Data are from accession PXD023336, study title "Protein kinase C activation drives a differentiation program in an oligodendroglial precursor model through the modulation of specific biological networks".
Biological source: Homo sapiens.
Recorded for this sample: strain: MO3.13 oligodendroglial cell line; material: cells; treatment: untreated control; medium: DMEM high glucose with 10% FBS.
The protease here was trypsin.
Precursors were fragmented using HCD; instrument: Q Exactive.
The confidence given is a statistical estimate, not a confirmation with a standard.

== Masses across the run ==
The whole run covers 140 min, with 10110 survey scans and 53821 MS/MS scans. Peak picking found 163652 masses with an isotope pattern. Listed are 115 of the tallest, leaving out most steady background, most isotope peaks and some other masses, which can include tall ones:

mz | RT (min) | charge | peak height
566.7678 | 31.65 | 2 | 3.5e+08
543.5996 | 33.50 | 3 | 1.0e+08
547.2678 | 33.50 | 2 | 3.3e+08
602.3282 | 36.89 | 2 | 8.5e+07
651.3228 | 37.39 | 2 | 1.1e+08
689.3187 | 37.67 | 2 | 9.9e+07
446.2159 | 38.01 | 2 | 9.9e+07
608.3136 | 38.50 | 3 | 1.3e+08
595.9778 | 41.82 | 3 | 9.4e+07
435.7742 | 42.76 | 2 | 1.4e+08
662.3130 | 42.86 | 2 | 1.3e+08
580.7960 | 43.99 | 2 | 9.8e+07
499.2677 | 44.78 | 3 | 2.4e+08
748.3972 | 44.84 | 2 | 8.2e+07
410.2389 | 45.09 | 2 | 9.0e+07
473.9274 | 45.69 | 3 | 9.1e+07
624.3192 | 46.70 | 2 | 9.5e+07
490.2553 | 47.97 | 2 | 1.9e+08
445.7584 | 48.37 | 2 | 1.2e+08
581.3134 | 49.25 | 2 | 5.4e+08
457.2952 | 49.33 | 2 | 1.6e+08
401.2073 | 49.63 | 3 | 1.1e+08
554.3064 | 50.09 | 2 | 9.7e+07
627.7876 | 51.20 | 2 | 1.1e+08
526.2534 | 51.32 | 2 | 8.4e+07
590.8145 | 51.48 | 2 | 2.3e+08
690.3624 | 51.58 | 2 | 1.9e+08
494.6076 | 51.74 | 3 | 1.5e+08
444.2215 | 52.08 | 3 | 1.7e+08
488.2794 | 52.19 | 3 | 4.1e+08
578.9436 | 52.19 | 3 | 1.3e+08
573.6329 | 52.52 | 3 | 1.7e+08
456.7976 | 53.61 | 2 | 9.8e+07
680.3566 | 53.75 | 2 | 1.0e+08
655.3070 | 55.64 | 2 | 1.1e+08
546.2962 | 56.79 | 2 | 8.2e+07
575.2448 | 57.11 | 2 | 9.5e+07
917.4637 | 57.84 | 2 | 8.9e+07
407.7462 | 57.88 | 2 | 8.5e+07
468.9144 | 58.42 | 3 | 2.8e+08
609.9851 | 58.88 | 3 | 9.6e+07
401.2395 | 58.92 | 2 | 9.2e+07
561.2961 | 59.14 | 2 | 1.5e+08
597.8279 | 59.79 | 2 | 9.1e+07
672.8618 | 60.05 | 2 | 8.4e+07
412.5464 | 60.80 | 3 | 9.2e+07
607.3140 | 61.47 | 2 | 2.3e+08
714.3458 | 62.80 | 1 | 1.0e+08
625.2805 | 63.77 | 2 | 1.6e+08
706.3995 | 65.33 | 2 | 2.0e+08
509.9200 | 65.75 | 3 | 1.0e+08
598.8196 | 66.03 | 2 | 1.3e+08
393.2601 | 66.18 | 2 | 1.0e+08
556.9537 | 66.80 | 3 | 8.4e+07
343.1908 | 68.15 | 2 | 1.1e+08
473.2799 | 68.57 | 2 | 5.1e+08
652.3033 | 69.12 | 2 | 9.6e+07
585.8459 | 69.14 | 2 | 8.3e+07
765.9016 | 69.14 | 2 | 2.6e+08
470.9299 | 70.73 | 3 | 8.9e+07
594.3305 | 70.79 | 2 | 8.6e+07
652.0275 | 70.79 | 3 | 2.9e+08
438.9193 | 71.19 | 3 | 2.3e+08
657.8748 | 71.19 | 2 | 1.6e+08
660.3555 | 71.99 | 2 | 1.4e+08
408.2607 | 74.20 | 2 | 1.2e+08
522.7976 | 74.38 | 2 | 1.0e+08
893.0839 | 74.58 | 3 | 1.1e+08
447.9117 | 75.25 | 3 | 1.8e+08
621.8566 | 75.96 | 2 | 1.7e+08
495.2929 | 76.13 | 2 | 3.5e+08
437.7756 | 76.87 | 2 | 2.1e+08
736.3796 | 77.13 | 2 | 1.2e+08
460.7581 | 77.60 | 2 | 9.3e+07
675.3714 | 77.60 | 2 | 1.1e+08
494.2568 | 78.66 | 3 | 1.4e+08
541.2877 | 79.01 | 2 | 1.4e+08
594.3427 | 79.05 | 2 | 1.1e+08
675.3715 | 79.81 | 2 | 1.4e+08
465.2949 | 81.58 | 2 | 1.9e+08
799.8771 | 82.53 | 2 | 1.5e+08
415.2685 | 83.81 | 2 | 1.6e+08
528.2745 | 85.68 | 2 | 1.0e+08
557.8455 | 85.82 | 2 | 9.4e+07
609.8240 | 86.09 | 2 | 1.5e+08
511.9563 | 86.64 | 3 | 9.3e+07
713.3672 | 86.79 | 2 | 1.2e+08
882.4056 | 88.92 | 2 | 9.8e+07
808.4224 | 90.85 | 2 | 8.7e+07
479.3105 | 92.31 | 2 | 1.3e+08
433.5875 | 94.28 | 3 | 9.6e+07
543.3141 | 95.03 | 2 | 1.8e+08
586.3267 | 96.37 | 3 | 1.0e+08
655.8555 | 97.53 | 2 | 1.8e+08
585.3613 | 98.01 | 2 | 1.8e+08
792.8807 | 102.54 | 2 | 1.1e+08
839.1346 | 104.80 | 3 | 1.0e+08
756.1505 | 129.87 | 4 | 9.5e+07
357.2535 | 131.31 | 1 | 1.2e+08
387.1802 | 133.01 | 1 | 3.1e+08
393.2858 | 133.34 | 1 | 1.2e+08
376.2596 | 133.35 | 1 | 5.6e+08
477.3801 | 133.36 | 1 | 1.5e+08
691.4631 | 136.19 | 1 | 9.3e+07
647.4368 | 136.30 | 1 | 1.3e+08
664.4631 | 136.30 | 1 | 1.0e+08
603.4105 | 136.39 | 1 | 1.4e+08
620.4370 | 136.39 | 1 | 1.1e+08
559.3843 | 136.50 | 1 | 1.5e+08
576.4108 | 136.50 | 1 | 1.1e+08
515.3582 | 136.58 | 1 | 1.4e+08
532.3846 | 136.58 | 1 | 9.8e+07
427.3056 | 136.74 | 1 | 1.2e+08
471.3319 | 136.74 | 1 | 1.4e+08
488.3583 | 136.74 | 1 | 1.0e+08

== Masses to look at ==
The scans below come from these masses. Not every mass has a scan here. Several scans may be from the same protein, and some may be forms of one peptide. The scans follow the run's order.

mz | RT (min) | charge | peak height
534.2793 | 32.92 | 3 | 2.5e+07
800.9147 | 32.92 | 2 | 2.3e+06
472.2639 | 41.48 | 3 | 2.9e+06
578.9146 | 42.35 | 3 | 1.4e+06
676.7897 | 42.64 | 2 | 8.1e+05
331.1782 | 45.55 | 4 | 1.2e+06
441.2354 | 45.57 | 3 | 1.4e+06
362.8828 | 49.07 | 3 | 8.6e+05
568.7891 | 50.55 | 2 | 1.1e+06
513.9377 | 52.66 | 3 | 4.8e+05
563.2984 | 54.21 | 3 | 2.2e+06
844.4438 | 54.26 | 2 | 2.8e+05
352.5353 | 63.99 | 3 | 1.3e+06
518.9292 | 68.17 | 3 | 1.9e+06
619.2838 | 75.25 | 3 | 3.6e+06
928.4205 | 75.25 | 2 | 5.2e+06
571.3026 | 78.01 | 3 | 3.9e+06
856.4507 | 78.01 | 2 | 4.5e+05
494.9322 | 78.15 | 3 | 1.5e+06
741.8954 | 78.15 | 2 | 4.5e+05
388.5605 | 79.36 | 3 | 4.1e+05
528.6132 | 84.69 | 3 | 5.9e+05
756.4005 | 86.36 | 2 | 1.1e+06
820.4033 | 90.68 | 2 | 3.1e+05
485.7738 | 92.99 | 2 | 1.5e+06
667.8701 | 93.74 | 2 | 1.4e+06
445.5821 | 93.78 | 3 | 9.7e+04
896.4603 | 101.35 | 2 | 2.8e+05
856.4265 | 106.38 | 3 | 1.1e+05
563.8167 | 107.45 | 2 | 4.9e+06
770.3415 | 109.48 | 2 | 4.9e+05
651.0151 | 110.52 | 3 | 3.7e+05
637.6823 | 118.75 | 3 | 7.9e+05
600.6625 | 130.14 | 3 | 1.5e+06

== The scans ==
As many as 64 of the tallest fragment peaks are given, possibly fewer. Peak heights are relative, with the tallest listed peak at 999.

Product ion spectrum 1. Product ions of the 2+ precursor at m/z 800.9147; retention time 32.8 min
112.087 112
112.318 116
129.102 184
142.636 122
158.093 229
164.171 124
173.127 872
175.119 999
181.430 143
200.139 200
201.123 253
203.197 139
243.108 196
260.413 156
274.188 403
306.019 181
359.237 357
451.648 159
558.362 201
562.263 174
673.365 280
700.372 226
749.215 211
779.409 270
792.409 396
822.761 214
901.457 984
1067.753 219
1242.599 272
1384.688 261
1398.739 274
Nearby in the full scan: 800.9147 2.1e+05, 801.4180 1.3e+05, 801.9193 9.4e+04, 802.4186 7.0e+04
Matches:
1. SIGTANRPMGAGEALR 0.90
Interpreted peaks: y1 175.119 | y3 359.237 | y7 673.365 | y9 901.457 | b2 201.123 | b7 700.372 | b13 1242.599 | y1-NH3 158.093 | b8-H2O 779.409 | a2 173.127 | parent-NH3^2 792.409 | immonium R-NH3 112.087

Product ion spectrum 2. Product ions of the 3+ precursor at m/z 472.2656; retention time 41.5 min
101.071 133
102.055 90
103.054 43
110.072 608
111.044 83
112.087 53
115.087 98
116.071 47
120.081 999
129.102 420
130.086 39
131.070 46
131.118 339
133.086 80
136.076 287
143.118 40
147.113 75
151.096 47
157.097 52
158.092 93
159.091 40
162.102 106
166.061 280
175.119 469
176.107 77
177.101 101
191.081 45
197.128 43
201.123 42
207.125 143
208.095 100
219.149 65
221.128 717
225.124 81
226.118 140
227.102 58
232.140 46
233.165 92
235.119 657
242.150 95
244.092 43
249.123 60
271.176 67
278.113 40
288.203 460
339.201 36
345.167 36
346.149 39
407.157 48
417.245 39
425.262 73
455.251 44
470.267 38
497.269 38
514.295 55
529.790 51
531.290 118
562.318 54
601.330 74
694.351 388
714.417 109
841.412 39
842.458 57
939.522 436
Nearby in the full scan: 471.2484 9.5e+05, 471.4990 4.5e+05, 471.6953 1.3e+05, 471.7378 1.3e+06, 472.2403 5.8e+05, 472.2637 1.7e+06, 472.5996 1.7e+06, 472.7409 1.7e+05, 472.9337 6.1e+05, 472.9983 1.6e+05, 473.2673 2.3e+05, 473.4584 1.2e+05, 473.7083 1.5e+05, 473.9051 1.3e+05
Matches:
1. LQPHPQLSPEIR 0.99
Interpreted peaks: y1 175.119 | y2 288.203 | y3 417.245 | y4 514.295 | y5 601.330 | y6 714.417 | y8 939.522 | y8^2 470.267 | b2 242.150 | b3 339.201 | y1-NH3 158.092 | y2-NH3 271.176 | y4-NH3 497.269 | y9-H2O^2 529.790 | b2-NH3 225.124 | immonium Q 101.071 | immonium E 102.055 | immonium H 110.072 | immonium R-NH3 112.087

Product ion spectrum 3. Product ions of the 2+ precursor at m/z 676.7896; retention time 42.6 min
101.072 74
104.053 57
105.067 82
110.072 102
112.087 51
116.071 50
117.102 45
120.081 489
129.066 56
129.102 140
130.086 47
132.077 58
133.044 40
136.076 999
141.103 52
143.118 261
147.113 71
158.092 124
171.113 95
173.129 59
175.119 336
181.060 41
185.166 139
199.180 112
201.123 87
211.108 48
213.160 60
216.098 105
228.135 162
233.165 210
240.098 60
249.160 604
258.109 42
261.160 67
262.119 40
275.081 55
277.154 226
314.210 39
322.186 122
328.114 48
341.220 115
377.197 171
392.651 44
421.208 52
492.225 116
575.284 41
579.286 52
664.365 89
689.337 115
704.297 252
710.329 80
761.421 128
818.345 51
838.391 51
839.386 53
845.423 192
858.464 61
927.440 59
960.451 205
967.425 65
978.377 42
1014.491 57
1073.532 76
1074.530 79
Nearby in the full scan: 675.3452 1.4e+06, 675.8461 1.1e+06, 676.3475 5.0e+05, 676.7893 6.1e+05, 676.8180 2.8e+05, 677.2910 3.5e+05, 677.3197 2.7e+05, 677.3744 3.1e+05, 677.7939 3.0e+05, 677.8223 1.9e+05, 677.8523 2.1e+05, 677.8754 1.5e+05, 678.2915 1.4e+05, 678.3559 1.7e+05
Matches:
1. IFNC[Carbamidomethyl]NPDDMAR 0.99
Interpreted peaks: y1 175.119 | y3 377.197 | y4 492.225 | y6 704.297 | y7 818.345 | y8 978.377 | b2 261.160 | y1-NH3 158.092 | a2 233.165 | internal-PDD 328.114 | immonium M 104.053 | immonium R-NH3 112.087 | immonium F 120.081 | immonium C(cam) 133.044

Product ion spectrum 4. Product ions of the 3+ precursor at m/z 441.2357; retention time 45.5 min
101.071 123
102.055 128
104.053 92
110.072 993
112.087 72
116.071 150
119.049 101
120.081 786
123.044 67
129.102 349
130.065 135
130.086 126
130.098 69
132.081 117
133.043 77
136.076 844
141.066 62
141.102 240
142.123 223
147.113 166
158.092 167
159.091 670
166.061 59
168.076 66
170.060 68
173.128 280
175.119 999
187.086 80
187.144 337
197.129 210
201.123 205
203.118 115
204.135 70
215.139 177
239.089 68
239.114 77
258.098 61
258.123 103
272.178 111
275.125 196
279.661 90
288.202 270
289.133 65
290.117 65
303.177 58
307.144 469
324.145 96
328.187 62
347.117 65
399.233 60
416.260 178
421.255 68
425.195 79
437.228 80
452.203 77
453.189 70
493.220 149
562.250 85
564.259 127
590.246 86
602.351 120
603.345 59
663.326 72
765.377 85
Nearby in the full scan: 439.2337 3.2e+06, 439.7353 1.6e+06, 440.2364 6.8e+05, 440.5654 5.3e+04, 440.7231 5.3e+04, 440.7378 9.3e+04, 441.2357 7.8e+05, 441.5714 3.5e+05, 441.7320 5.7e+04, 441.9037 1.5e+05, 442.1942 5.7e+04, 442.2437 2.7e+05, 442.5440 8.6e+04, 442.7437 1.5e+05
Matches:
1. QGFHHLWLQR 0.90
Interpreted peaks: y1 175.119 | y2 303.177 | y3 416.260 | y4 602.351 | y3-NH3 399.233 | b2-H2O 168.076 | b4-H2O 452.203 | b4-NH3 453.189 | b5-NH3 590.246 | a1 101.071 | a2 158.092 | internal-HLW 437.228 | immonium H 110.072 | immonium R-NH3 112.087 | immonium F 120.081 | immonium W 159.091

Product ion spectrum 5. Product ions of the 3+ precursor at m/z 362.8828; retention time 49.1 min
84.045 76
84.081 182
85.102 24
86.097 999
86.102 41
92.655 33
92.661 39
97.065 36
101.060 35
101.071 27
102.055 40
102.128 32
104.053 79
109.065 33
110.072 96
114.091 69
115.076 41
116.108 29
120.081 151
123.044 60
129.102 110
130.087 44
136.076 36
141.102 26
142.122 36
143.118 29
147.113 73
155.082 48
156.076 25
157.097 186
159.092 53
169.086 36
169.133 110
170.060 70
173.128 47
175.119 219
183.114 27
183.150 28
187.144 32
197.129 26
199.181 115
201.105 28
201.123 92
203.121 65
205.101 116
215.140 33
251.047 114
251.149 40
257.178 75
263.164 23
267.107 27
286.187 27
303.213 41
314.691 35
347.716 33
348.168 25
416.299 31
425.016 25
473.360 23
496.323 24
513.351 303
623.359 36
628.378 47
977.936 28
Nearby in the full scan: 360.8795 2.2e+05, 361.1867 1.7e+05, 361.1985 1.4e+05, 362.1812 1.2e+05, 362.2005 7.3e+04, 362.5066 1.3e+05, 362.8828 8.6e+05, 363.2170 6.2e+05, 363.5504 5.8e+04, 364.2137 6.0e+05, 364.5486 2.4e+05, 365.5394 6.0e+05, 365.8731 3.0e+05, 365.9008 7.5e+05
Matches:
1. LLTMDPIKR 0.98
Interpreted peaks: y1 175.119 | y2 303.213 | y3 416.299 | y4 513.351 | y4^2 257.178 | y5 628.378 | y5^2 314.691 | y2-NH3 286.187 | y4-NH3 496.323 | a2 199.181 | internal-LT-CO 187.144 | internal-LT-H2O 197.129 | internal-LT 215.140 | immonium K-NH3 84.081 | immonium L/I 86.097 | immonium M 104.053

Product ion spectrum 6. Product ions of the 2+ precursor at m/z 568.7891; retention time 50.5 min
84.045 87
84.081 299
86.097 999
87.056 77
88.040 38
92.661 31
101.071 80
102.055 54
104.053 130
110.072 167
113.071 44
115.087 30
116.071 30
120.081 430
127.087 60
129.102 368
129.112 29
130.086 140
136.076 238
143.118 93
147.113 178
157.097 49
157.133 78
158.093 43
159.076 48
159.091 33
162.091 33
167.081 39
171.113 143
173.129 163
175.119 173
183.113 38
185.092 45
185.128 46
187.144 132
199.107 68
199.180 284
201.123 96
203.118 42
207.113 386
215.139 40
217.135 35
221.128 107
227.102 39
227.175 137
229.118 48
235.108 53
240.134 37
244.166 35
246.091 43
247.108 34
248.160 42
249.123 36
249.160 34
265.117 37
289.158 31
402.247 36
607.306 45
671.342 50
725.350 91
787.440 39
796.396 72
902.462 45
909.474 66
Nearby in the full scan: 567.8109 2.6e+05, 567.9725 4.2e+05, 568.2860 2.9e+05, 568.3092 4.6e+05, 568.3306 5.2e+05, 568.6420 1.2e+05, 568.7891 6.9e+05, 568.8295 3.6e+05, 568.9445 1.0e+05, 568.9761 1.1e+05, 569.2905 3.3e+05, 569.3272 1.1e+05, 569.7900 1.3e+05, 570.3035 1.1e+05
Matches:
1. SFDGNTLLNR 0.99
Interpreted peaks: y1 175.119 | y2 289.158 | y3 402.247 | y7 787.440 | y8 902.462 | b2 235.108 | y1-NH3 158.093 | a2 207.113 | immonium L/I 86.097 | immonium N 87.056 | immonium D 88.040 | immonium F 120.081 | immonium R 129.112

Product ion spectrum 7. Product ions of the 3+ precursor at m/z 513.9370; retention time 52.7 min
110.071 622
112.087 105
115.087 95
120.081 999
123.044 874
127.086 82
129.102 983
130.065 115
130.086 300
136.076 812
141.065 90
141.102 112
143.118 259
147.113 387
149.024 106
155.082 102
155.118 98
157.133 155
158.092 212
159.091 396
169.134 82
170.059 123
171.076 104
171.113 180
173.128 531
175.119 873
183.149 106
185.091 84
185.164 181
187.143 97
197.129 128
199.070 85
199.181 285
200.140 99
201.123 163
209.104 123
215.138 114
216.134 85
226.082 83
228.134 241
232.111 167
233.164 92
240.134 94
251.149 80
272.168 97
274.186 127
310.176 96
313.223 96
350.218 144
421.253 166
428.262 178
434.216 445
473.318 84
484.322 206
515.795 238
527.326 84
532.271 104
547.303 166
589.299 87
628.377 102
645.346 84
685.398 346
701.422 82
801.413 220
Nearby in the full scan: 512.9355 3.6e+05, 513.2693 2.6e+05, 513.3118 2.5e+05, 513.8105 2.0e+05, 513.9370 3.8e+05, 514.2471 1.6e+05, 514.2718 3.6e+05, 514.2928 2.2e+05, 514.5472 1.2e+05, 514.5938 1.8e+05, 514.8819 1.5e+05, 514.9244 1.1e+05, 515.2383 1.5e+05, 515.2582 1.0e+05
Matches:
1. VIHALSENELC[Carbamidomethyl]VR 0.99
Interpreted peaks: y1 175.119 | y2 274.186 | y3 434.216 | y4 547.303 | b3 350.218 | b4 421.253 | y1-NH3 158.092 | a2 185.164 | immonium H 110.071 | immonium R-NH3 112.087

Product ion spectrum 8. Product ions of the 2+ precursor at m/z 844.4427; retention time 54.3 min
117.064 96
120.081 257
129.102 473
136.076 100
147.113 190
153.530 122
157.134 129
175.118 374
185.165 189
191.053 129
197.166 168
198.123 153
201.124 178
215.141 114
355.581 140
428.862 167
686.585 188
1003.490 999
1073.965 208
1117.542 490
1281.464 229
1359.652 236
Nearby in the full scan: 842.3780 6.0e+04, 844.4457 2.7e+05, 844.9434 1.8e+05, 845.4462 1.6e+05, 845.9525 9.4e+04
Matches:
1. KSLELNPNNSTAMLR 0.90
Interpreted peaks: y1 175.118 | y9 1003.490 | y10 1117.542 | y12 1359.652 | b2-H2O 198.123 | internal-SL 201.124

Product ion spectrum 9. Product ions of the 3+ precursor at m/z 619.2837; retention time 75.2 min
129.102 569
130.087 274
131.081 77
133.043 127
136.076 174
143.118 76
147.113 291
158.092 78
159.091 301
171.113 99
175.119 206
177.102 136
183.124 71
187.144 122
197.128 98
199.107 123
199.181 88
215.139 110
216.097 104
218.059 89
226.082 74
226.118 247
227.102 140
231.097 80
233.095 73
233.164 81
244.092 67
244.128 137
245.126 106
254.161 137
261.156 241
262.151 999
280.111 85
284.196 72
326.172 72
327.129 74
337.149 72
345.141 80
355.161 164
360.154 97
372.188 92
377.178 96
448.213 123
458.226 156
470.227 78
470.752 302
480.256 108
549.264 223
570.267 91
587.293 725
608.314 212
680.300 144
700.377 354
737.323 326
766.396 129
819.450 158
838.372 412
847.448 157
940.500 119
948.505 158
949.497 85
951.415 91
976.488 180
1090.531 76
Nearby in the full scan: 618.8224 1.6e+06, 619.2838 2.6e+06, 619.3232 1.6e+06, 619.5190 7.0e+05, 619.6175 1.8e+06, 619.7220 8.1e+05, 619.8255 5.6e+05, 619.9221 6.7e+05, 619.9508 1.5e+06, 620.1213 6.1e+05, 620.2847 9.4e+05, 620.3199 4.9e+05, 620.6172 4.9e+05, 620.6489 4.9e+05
Matches:
1. ITENIGC[Carbamidomethyl]VMTGMTADSR 0.99
Interpreted peaks: y1 175.119 | y2 262.151 | y3 377.178 | y4 448.213 | y5 549.264 | y6 680.300 | y7 737.323 | y8 838.372 | b2 215.139 | b4 458.226 | y1-NH3 158.092 | y2-NH3 245.126 | y3-NH3 360.154 | y4-NH3^2 216.097 | b2-H2O 197.128 | b3-H2O 326.172 | a2 187.144 | internal-TEN-H2O 327.129 | internal-TEN 345.141 | immonium C(cam) 133.043
Further peaks fit a co-eluting peptide: RAPFDLFENK [z=2] - y1 147.113 | y2 261.156 | b5 587.293 | b6 700.377 | b7 847.448 | b8 976.488 | b9 1090.531

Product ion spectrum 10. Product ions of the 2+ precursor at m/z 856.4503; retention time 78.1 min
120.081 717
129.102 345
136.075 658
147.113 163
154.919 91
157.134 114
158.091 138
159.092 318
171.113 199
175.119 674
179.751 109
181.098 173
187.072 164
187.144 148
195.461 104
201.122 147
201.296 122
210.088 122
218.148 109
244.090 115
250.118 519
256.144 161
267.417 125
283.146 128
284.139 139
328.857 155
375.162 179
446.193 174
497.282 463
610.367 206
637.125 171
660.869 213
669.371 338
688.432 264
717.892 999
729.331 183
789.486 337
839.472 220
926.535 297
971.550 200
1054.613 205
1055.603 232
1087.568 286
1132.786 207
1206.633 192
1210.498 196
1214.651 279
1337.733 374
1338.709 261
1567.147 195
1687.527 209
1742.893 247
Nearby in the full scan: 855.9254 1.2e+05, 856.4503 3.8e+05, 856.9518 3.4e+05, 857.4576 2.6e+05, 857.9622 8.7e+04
Matches:
1. NYPPWQHTTLSVLR 0.99
Interpreted peaks: y1 175.119 | y6 688.432 | y7 789.486 | y8 926.535 | y9 1054.613 | y11 1337.733 | y11^2 669.371 | y12^2 717.892 | b3 375.162 | y1-NH3 158.091 | y11-NH3^2 660.869 | a2 250.118 | internal-LS 201.122 | internal-PW-CO 256.144 | internal-PW 284.139 | immonium Y 136.075 | immonium W 159.092

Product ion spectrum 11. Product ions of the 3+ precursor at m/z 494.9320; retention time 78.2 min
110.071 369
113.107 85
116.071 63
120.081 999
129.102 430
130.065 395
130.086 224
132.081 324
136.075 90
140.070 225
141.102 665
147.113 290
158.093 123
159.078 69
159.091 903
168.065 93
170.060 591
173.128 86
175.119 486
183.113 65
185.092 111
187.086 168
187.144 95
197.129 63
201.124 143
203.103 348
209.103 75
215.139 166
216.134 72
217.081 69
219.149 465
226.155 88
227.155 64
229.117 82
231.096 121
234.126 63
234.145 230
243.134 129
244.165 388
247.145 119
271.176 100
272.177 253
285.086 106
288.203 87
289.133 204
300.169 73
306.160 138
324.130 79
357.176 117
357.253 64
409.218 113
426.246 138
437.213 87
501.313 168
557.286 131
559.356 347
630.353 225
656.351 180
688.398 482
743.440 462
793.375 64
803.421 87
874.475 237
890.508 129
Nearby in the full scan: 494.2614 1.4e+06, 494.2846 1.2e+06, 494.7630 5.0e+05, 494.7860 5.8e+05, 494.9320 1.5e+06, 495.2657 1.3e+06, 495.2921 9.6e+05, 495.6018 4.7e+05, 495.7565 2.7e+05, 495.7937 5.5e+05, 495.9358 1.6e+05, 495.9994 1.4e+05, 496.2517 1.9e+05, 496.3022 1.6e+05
Matches:
1. TELDAHLENLLSK 0.90
Interpreted peaks: y1 147.113 | y2 234.145 | b2 231.096 | y1-H2O 129.102 | y1-NH3 130.086 | y2-H2O 216.134 | a2 203.103 | immonium H 110.071
Further peaks fit a co-eluting peptide: VFLENVIR [z=2] - y1 175.119 | b2 247.145 | y2 288.203 | y4 501.313 | y5 630.353 | y6 743.440 | y7 890.508

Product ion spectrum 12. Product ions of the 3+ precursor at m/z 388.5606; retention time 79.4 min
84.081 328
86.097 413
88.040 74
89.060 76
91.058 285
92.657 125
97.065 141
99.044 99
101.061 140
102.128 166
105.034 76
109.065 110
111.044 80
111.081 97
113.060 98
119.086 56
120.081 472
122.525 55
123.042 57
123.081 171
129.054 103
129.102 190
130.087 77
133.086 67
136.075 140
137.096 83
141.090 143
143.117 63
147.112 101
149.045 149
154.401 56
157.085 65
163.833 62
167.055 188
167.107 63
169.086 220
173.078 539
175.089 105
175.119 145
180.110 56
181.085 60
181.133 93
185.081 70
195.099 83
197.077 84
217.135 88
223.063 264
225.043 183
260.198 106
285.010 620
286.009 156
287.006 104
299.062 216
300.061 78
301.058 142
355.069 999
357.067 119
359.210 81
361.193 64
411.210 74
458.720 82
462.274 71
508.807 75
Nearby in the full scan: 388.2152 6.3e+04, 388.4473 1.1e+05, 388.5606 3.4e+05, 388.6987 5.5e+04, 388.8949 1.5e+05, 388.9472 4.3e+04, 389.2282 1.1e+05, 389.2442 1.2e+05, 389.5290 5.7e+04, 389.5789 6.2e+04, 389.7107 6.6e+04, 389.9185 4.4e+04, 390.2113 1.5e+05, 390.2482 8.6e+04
Matches:
1. KVMPFVAMIK 0.90
Interpreted peaks: y1 147.112 | y2 260.198 | y4 462.274 | b3 359.210 | b3^2 180.110 | y1-H2O 129.102 | y1-NH3 130.087 | immonium K-NH3 84.081 | immonium L/I 86.097 | immonium F 120.081

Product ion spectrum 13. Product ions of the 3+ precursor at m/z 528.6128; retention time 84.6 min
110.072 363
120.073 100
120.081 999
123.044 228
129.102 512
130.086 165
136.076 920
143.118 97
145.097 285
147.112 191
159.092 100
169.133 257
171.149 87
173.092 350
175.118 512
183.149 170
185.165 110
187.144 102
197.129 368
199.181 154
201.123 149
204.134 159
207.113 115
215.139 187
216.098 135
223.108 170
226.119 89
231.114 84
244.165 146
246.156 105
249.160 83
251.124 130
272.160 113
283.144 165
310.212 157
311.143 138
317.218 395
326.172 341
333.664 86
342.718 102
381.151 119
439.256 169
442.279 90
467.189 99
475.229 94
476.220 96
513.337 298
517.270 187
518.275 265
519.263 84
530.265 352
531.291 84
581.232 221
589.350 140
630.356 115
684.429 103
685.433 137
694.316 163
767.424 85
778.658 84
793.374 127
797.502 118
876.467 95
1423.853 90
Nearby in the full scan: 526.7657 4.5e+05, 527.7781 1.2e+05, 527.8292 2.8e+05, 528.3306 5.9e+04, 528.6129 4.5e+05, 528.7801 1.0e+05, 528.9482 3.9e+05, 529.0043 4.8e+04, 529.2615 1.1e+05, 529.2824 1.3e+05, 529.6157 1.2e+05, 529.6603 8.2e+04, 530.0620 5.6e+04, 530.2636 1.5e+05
Matches:
1. AEEHNIVFMPVIGK 0.99
Interpreted peaks: y1 147.112 | y2 204.134 | y3 317.218 | y5 513.337 | b4 467.189 | b5 581.232 | b6 694.316 | y1-H2O 129.102 | y1-NH3 130.086 | a2 173.092 | internal-PVI 310.212 | internal-EHN 381.151 | immonium H 110.072 | immonium F 120.081

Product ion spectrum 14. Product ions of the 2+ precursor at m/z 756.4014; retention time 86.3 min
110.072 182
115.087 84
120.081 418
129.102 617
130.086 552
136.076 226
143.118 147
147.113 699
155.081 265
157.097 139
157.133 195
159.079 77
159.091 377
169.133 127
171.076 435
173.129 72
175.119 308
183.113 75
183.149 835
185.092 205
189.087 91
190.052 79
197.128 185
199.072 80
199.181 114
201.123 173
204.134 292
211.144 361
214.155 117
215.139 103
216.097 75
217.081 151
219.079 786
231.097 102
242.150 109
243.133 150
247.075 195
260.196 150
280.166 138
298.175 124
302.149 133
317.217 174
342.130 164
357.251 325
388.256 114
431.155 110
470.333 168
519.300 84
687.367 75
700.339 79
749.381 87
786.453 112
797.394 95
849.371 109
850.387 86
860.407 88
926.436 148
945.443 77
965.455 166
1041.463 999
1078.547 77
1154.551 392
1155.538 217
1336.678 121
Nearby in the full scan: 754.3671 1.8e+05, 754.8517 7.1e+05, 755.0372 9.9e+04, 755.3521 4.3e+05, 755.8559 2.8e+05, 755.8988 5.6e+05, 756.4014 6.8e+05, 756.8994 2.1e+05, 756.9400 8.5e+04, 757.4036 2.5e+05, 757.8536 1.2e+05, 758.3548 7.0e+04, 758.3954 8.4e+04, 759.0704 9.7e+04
Matches:
1. DEWLRPEDLPIK as its M+1 isotope 0.90
Interpreted peaks: y1 147.113 | y2 260.196 | y3 357.251 | y4 470.333 | b3 431.155 | b5 700.339 | b6 797.394 | b7 926.436 | b8 1041.463 | b9 1154.551 | y1-H2O 129.102 | y1-NH3 130.086 | a2 217.081 | internal-PED 342.130 | immonium W 159.091
Further peaks fit a co-eluting peptide: DMSPLSETEMALGK [z=2] - y2 204.134 | b2 247.075 | y3 317.217 | y4 388.256 | y7 749.381 | y9 965.455 | y10 1078.547

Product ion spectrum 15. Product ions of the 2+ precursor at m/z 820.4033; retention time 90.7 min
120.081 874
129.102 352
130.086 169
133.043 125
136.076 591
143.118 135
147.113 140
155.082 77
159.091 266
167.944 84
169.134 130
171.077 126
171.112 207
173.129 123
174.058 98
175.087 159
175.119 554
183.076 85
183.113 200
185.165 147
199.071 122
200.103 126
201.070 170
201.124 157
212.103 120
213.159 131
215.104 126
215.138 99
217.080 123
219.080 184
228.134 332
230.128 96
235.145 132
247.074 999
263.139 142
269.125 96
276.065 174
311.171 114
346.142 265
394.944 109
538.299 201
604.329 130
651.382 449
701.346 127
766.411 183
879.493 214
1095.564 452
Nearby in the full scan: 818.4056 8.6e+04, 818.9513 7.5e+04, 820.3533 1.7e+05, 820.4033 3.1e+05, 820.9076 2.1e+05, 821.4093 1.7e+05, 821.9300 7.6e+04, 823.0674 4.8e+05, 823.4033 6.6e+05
Matches:
1. MDVAQSELDIYLSR 0.99
Interpreted peaks: y1 175.119 | y4 538.299 | y5 651.382 | y6 766.411 | y7 879.493 | y9 1095.564 | b2 247.074 | b3 346.142 | a2 219.080 | internal-VA-CO 143.118 | internal-VA 171.112 | internal-LS-CO 173.129 | internal-LS-H2O 183.113 | internal-SE-H2O 199.071 | internal-AQ 200.103 | internal-LS 201.124 | internal-DV 215.104 | internal-SE 217.080 | immonium Y 136.076

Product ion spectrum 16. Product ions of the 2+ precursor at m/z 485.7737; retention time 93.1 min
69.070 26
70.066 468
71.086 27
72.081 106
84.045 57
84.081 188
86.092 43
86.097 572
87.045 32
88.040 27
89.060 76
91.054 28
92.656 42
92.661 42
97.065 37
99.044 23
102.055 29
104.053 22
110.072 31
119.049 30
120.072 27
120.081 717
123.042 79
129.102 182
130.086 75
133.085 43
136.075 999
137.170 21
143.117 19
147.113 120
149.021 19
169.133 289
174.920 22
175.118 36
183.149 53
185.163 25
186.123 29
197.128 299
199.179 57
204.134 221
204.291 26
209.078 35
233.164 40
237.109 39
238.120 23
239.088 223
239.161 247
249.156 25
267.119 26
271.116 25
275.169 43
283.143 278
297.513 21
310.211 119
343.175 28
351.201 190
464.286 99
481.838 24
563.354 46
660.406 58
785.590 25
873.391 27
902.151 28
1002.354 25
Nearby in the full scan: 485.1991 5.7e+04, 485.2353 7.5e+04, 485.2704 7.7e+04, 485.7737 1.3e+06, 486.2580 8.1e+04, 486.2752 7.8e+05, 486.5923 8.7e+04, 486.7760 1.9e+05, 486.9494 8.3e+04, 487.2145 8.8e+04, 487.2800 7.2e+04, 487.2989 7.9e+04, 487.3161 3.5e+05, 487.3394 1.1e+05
Matches:
1. YFPVIFGK 0.99
Interpreted peaks: y1 147.113 | y2 204.134 | y3 351.201 | y4 464.286 | y5 563.354 | y6 660.406 | y1-H2O 129.102 | y1-NH3 130.086 | y2-H2O 186.123 | a2 283.143 | internal-PV-CO 169.133 | internal-PV 197.128 | internal-PVI 310.211 | immonium P 70.066 | immonium V 72.081 | immonium K-NH3 84.081 | immonium L/I 86.097 | immonium F 120.081 | immonium Y 136.075

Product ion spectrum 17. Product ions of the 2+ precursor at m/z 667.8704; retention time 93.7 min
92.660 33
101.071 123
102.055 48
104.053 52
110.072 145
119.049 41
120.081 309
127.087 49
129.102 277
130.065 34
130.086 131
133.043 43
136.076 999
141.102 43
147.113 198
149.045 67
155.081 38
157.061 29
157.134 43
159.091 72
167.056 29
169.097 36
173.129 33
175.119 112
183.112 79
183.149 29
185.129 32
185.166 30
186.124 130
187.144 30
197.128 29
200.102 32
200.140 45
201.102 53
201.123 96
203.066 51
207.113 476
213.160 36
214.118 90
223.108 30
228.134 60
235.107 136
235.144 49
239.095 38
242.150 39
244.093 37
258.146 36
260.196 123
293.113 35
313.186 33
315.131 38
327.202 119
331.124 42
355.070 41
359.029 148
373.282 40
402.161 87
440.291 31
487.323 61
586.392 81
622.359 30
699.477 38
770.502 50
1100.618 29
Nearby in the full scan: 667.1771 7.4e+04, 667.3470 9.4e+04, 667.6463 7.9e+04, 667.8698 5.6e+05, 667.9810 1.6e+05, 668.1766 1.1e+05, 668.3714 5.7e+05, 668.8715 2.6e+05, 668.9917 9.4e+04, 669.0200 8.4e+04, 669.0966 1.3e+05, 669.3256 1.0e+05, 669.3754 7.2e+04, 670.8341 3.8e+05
Matches:
1. AYSDQAIVNLLK 0.99
Interpreted peaks: y1 147.113 | y2 260.196 | y3 373.282 | y4 487.323 | y5 586.392 | y6 699.477 | y10 1100.618 | b2 235.107 | y1-H2O 129.102 | y1-NH3 130.086 | a2 207.113 | internal-AI-CO 157.134 | internal-AI 185.129 | internal-IV-CO 185.166 | internal-VN-CO 186.124 | internal-QA 200.102 | internal-NL-CO 200.140 | internal-SD 203.066 | internal-IV 213.160 | internal-VN 214.118 | internal-NL 228.134 | internal-DQ 244.093 | internal-QAI 313.186 | internal-DQA 315.131 | internal-IVN 327.202 | internal-SDQ 331.124 | internal-SDQA 402.161 | immonium Q 101.071 | immonium Y 136.076

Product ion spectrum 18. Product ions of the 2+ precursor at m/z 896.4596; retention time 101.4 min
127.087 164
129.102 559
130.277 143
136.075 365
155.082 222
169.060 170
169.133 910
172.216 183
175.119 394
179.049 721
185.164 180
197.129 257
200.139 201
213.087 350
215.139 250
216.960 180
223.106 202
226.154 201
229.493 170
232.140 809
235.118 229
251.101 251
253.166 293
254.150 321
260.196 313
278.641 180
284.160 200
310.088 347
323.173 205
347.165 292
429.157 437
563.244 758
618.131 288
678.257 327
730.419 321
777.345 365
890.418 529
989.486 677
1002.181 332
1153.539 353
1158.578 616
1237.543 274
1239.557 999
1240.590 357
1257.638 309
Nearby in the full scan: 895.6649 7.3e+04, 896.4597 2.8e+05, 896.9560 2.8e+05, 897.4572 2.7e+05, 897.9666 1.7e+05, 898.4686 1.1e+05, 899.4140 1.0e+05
Matches:
1. VSLGPVSYVLVDSEDGR 0.99
Interpreted peaks: y1 175.119 | y2 232.140 | y3 347.165 | y5 563.244 | y6 678.257 | y7 777.345 | y8 890.418 | y9 989.486 | internal-GPV 254.150 | internal-PVS 284.160 | immonium Y 136.075

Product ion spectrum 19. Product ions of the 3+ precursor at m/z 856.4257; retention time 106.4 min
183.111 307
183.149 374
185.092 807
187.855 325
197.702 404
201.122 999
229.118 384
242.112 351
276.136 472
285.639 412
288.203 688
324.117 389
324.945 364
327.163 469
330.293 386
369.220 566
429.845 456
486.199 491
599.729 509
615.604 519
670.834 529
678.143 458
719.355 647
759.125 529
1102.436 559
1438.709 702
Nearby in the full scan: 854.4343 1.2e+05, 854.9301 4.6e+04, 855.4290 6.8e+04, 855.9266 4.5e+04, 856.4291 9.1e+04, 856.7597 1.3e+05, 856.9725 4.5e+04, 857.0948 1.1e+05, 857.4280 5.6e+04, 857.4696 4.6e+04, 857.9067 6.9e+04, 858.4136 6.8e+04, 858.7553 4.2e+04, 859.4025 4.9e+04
Matches: no reliable match

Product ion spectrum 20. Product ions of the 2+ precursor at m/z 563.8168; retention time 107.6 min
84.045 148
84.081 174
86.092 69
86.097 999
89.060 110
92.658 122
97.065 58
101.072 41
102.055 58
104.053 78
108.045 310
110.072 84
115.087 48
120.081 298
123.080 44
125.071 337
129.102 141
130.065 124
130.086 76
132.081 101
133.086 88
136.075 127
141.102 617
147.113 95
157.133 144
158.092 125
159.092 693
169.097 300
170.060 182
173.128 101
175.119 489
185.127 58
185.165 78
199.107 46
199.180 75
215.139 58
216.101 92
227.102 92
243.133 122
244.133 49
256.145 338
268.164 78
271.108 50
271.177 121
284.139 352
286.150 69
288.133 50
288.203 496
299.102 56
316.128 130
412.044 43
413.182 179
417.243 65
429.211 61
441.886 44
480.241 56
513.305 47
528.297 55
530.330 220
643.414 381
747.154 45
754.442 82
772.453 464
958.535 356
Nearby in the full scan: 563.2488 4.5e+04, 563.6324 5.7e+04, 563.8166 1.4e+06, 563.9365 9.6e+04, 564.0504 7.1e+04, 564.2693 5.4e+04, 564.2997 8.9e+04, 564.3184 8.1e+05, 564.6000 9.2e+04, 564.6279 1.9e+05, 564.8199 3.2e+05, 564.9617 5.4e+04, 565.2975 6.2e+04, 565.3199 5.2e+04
Matches:
1. APWELLELR 0.99
Interpreted peaks: y1 175.119 | y2 288.203 | y3 417.243 | y4 530.330 | y5 643.414 | y6 772.453 | y7 958.535 | y8^2 528.297 | b2 169.097 | y1-NH3 158.092 | y2-NH3 271.177 | y4-NH3 513.305 | y6-H2O 754.442 | a2 141.102 | internal-EL-CO 215.139 | internal-EL 243.133 | internal-PW-CO 256.145 | internal-PW 284.139 | internal-WE-CO 288.133 | internal-WE 316.128 | internal-PWE 413.182 | internal-WEL 429.211 | immonium E-H2O 84.045 | immonium L/I 86.097 | immonium E 102.055 | immonium W 159.092

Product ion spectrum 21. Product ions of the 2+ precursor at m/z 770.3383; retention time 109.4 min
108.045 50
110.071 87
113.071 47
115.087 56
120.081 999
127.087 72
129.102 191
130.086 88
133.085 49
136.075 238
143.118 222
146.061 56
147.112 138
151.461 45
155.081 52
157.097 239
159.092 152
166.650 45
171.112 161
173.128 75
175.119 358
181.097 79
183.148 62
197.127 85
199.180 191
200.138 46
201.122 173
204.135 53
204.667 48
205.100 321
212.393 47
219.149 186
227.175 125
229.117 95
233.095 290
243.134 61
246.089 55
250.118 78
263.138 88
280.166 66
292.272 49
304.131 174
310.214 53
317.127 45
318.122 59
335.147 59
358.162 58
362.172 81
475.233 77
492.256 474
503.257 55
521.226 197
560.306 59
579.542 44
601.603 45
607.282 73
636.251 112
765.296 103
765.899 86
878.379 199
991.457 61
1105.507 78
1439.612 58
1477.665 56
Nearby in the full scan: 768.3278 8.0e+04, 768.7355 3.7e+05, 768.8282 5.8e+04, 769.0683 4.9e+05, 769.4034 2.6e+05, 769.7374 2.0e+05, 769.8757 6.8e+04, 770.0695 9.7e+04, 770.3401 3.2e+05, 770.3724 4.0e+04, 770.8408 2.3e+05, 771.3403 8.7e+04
Matches:
1. TMAMNLLEDWC[Carbamidomethyl]R 0.99
Interpreted peaks: y1 175.119 | y2 335.147 | y3 521.226 | y4 636.251 | y5 765.296 | y6 878.379 | y7 991.457 | y8 1105.507 | b2 233.095 | b3 304.131 | y2-NH3 318.122 | a2 205.100 | internal-AMN 317.127 | internal-LED 358.162 | immonium W 159.092

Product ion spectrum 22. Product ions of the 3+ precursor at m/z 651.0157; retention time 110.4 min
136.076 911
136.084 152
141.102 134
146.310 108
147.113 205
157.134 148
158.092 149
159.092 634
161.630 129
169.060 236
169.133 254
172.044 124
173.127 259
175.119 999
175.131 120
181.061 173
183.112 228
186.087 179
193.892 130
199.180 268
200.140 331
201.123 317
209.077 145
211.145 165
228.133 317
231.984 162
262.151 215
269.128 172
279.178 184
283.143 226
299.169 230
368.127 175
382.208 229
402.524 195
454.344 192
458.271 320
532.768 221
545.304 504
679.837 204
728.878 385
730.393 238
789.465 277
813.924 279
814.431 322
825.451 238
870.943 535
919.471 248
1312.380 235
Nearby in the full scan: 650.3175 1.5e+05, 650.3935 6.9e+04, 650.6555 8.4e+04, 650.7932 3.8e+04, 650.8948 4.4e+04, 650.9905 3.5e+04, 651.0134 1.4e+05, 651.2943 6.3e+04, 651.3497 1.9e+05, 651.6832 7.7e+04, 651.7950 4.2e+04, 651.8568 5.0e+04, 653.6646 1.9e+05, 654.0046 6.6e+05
Matches:
1. LPNGLVIASLENYSPVSR with a sodium ion in place of a proton (+21.982 Da) (unlocalised) 0.90
Interpreted peaks: y1 175.119 | y2 262.151 | y4 458.271 | y5 545.304 | y13^2 728.878 | y15^2 813.924 | y16^2 870.943 | y17^2 919.471 | b2 211.145 | b4 382.208 | y1-NH3 158.092 | immonium Y 136.076 | y15^2 13C 814.431

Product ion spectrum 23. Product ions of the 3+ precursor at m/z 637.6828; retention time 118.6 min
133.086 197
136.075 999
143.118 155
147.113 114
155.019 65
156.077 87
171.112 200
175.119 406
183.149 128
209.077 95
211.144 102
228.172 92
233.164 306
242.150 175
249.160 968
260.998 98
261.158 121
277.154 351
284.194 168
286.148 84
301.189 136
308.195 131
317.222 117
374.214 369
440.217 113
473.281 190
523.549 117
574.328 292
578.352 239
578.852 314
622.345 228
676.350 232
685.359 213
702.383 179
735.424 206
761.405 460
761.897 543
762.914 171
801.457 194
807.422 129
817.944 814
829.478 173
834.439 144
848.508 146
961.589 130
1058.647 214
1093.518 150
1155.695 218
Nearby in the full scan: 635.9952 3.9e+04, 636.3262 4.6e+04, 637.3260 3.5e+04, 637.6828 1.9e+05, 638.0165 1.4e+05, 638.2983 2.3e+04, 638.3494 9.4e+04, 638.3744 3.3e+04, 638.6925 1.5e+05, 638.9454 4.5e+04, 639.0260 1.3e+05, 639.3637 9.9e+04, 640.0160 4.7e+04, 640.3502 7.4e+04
Matches:
1. LYIGLAGLATDVQTVAQR, carrying a sodium ion in place of a proton (+21.982 Da) at an undetermined site 0.90
Interpreted peaks: y1 175.119 | y3 374.214 | y4 473.281 | y5 574.328 | y6 702.383 | y7 801.457 | y13^2 676.350 | y15^2 761.405 | y16^2 817.944 | b2 277.154 | y2-NH3 286.148 | y6-NH3 685.359 | y10-NH3 1093.518 | a2 249.160 | internal-IG-CO 143.118 | internal-IG 171.112 | internal-GLA 242.150 | internal-IGL 284.194 | immonium Y 136.075

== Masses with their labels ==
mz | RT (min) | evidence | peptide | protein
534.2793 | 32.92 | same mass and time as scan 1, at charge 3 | SIGTANRPMGAGEALR | ILF3
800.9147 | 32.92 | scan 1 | SIGTANRPMGAGEALR | ILF3
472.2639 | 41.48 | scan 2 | LQPHPQLSPEIR | BYSL
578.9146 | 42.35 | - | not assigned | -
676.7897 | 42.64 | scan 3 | IFNC[Carbamidomethyl]NPDDMAR | LIG3
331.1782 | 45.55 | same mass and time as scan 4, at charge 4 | QGFHHLWLQR | UTP4
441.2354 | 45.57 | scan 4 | QGFHHLWLQR | UTP4
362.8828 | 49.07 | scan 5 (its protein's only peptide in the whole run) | LLTMDPIKR | CDK8 (rests on one peptide)
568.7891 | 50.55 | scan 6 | SFDGNTLLNR | PTPN12
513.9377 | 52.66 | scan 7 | VIHALSENELC[Carbamidomethyl]VR | DNAJC13
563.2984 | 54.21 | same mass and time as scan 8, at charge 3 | KSLELNPNNSTAMLR | SUGT1
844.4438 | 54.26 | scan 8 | KSLELNPNNSTAMLR | SUGT1
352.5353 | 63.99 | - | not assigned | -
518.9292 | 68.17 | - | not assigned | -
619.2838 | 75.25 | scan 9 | ITENIGC[Carbamidomethyl]VMTGMTADSR | PSMA6
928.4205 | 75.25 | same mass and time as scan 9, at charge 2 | ITENIGC[Carbamidomethyl]VMTGMTADSR | PSMA6
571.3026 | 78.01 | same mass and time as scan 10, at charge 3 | NYPPWQHTTLSVLR | LARS1
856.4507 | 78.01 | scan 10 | NYPPWQHTTLSVLR | LARS1
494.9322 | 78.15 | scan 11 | TELDAHLENLLSK | SH3GLB1
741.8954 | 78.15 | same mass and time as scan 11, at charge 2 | TELDAHLENLLSK | SH3GLB1
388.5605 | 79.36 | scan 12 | KVMPFVAMIK | LARS1
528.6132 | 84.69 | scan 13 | AEEHNIVFMPVIGK | TFIP11
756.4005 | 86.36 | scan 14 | DEWLRPEDLPIK as its M+1 isotope | SARS1
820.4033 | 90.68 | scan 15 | MDVAQSELDIYLSR | SMC4
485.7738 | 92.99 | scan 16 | YFPVIFGK | MAGEA9
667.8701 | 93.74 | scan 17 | AYSDQAIVNLLK | GCN1
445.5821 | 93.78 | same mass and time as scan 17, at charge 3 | AYSDQAIVNLLK | GCN1
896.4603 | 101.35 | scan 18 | VSLGPVSYVLVDSEDGR | PNMA8A
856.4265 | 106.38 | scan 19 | not assigned | -
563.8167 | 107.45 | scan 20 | APWELLELR | YARS1
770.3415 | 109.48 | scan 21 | TMAMNLLEDWC[Carbamidomethyl]R | PNMA8A
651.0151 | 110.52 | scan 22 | LPNGLVIASLENYSPVSR with a sodium ion in place of a proton (+21.982 Da); the site is not settled | UQCRC2
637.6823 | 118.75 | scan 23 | LYIGLAGLATDVQTVAQR with a sodium ion in place of a proton (+21.982 Da) (unlocalised) | PSMB3
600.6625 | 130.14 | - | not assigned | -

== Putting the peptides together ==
- Scans 10 and 12: 2 peptides of Leucine--tRNA ligase, cytoplasmic (LARS1, Q9P2J5). These scans cover residues 943-956 and 988-997 of its 1176 residues.
- Scans 18 and 21: 2 peptides of Paraneoplastic antigen-like protein 8A (PNMA8A, Q86V59). These scans cover residues 4-15 and 367-383 of its 439 residues.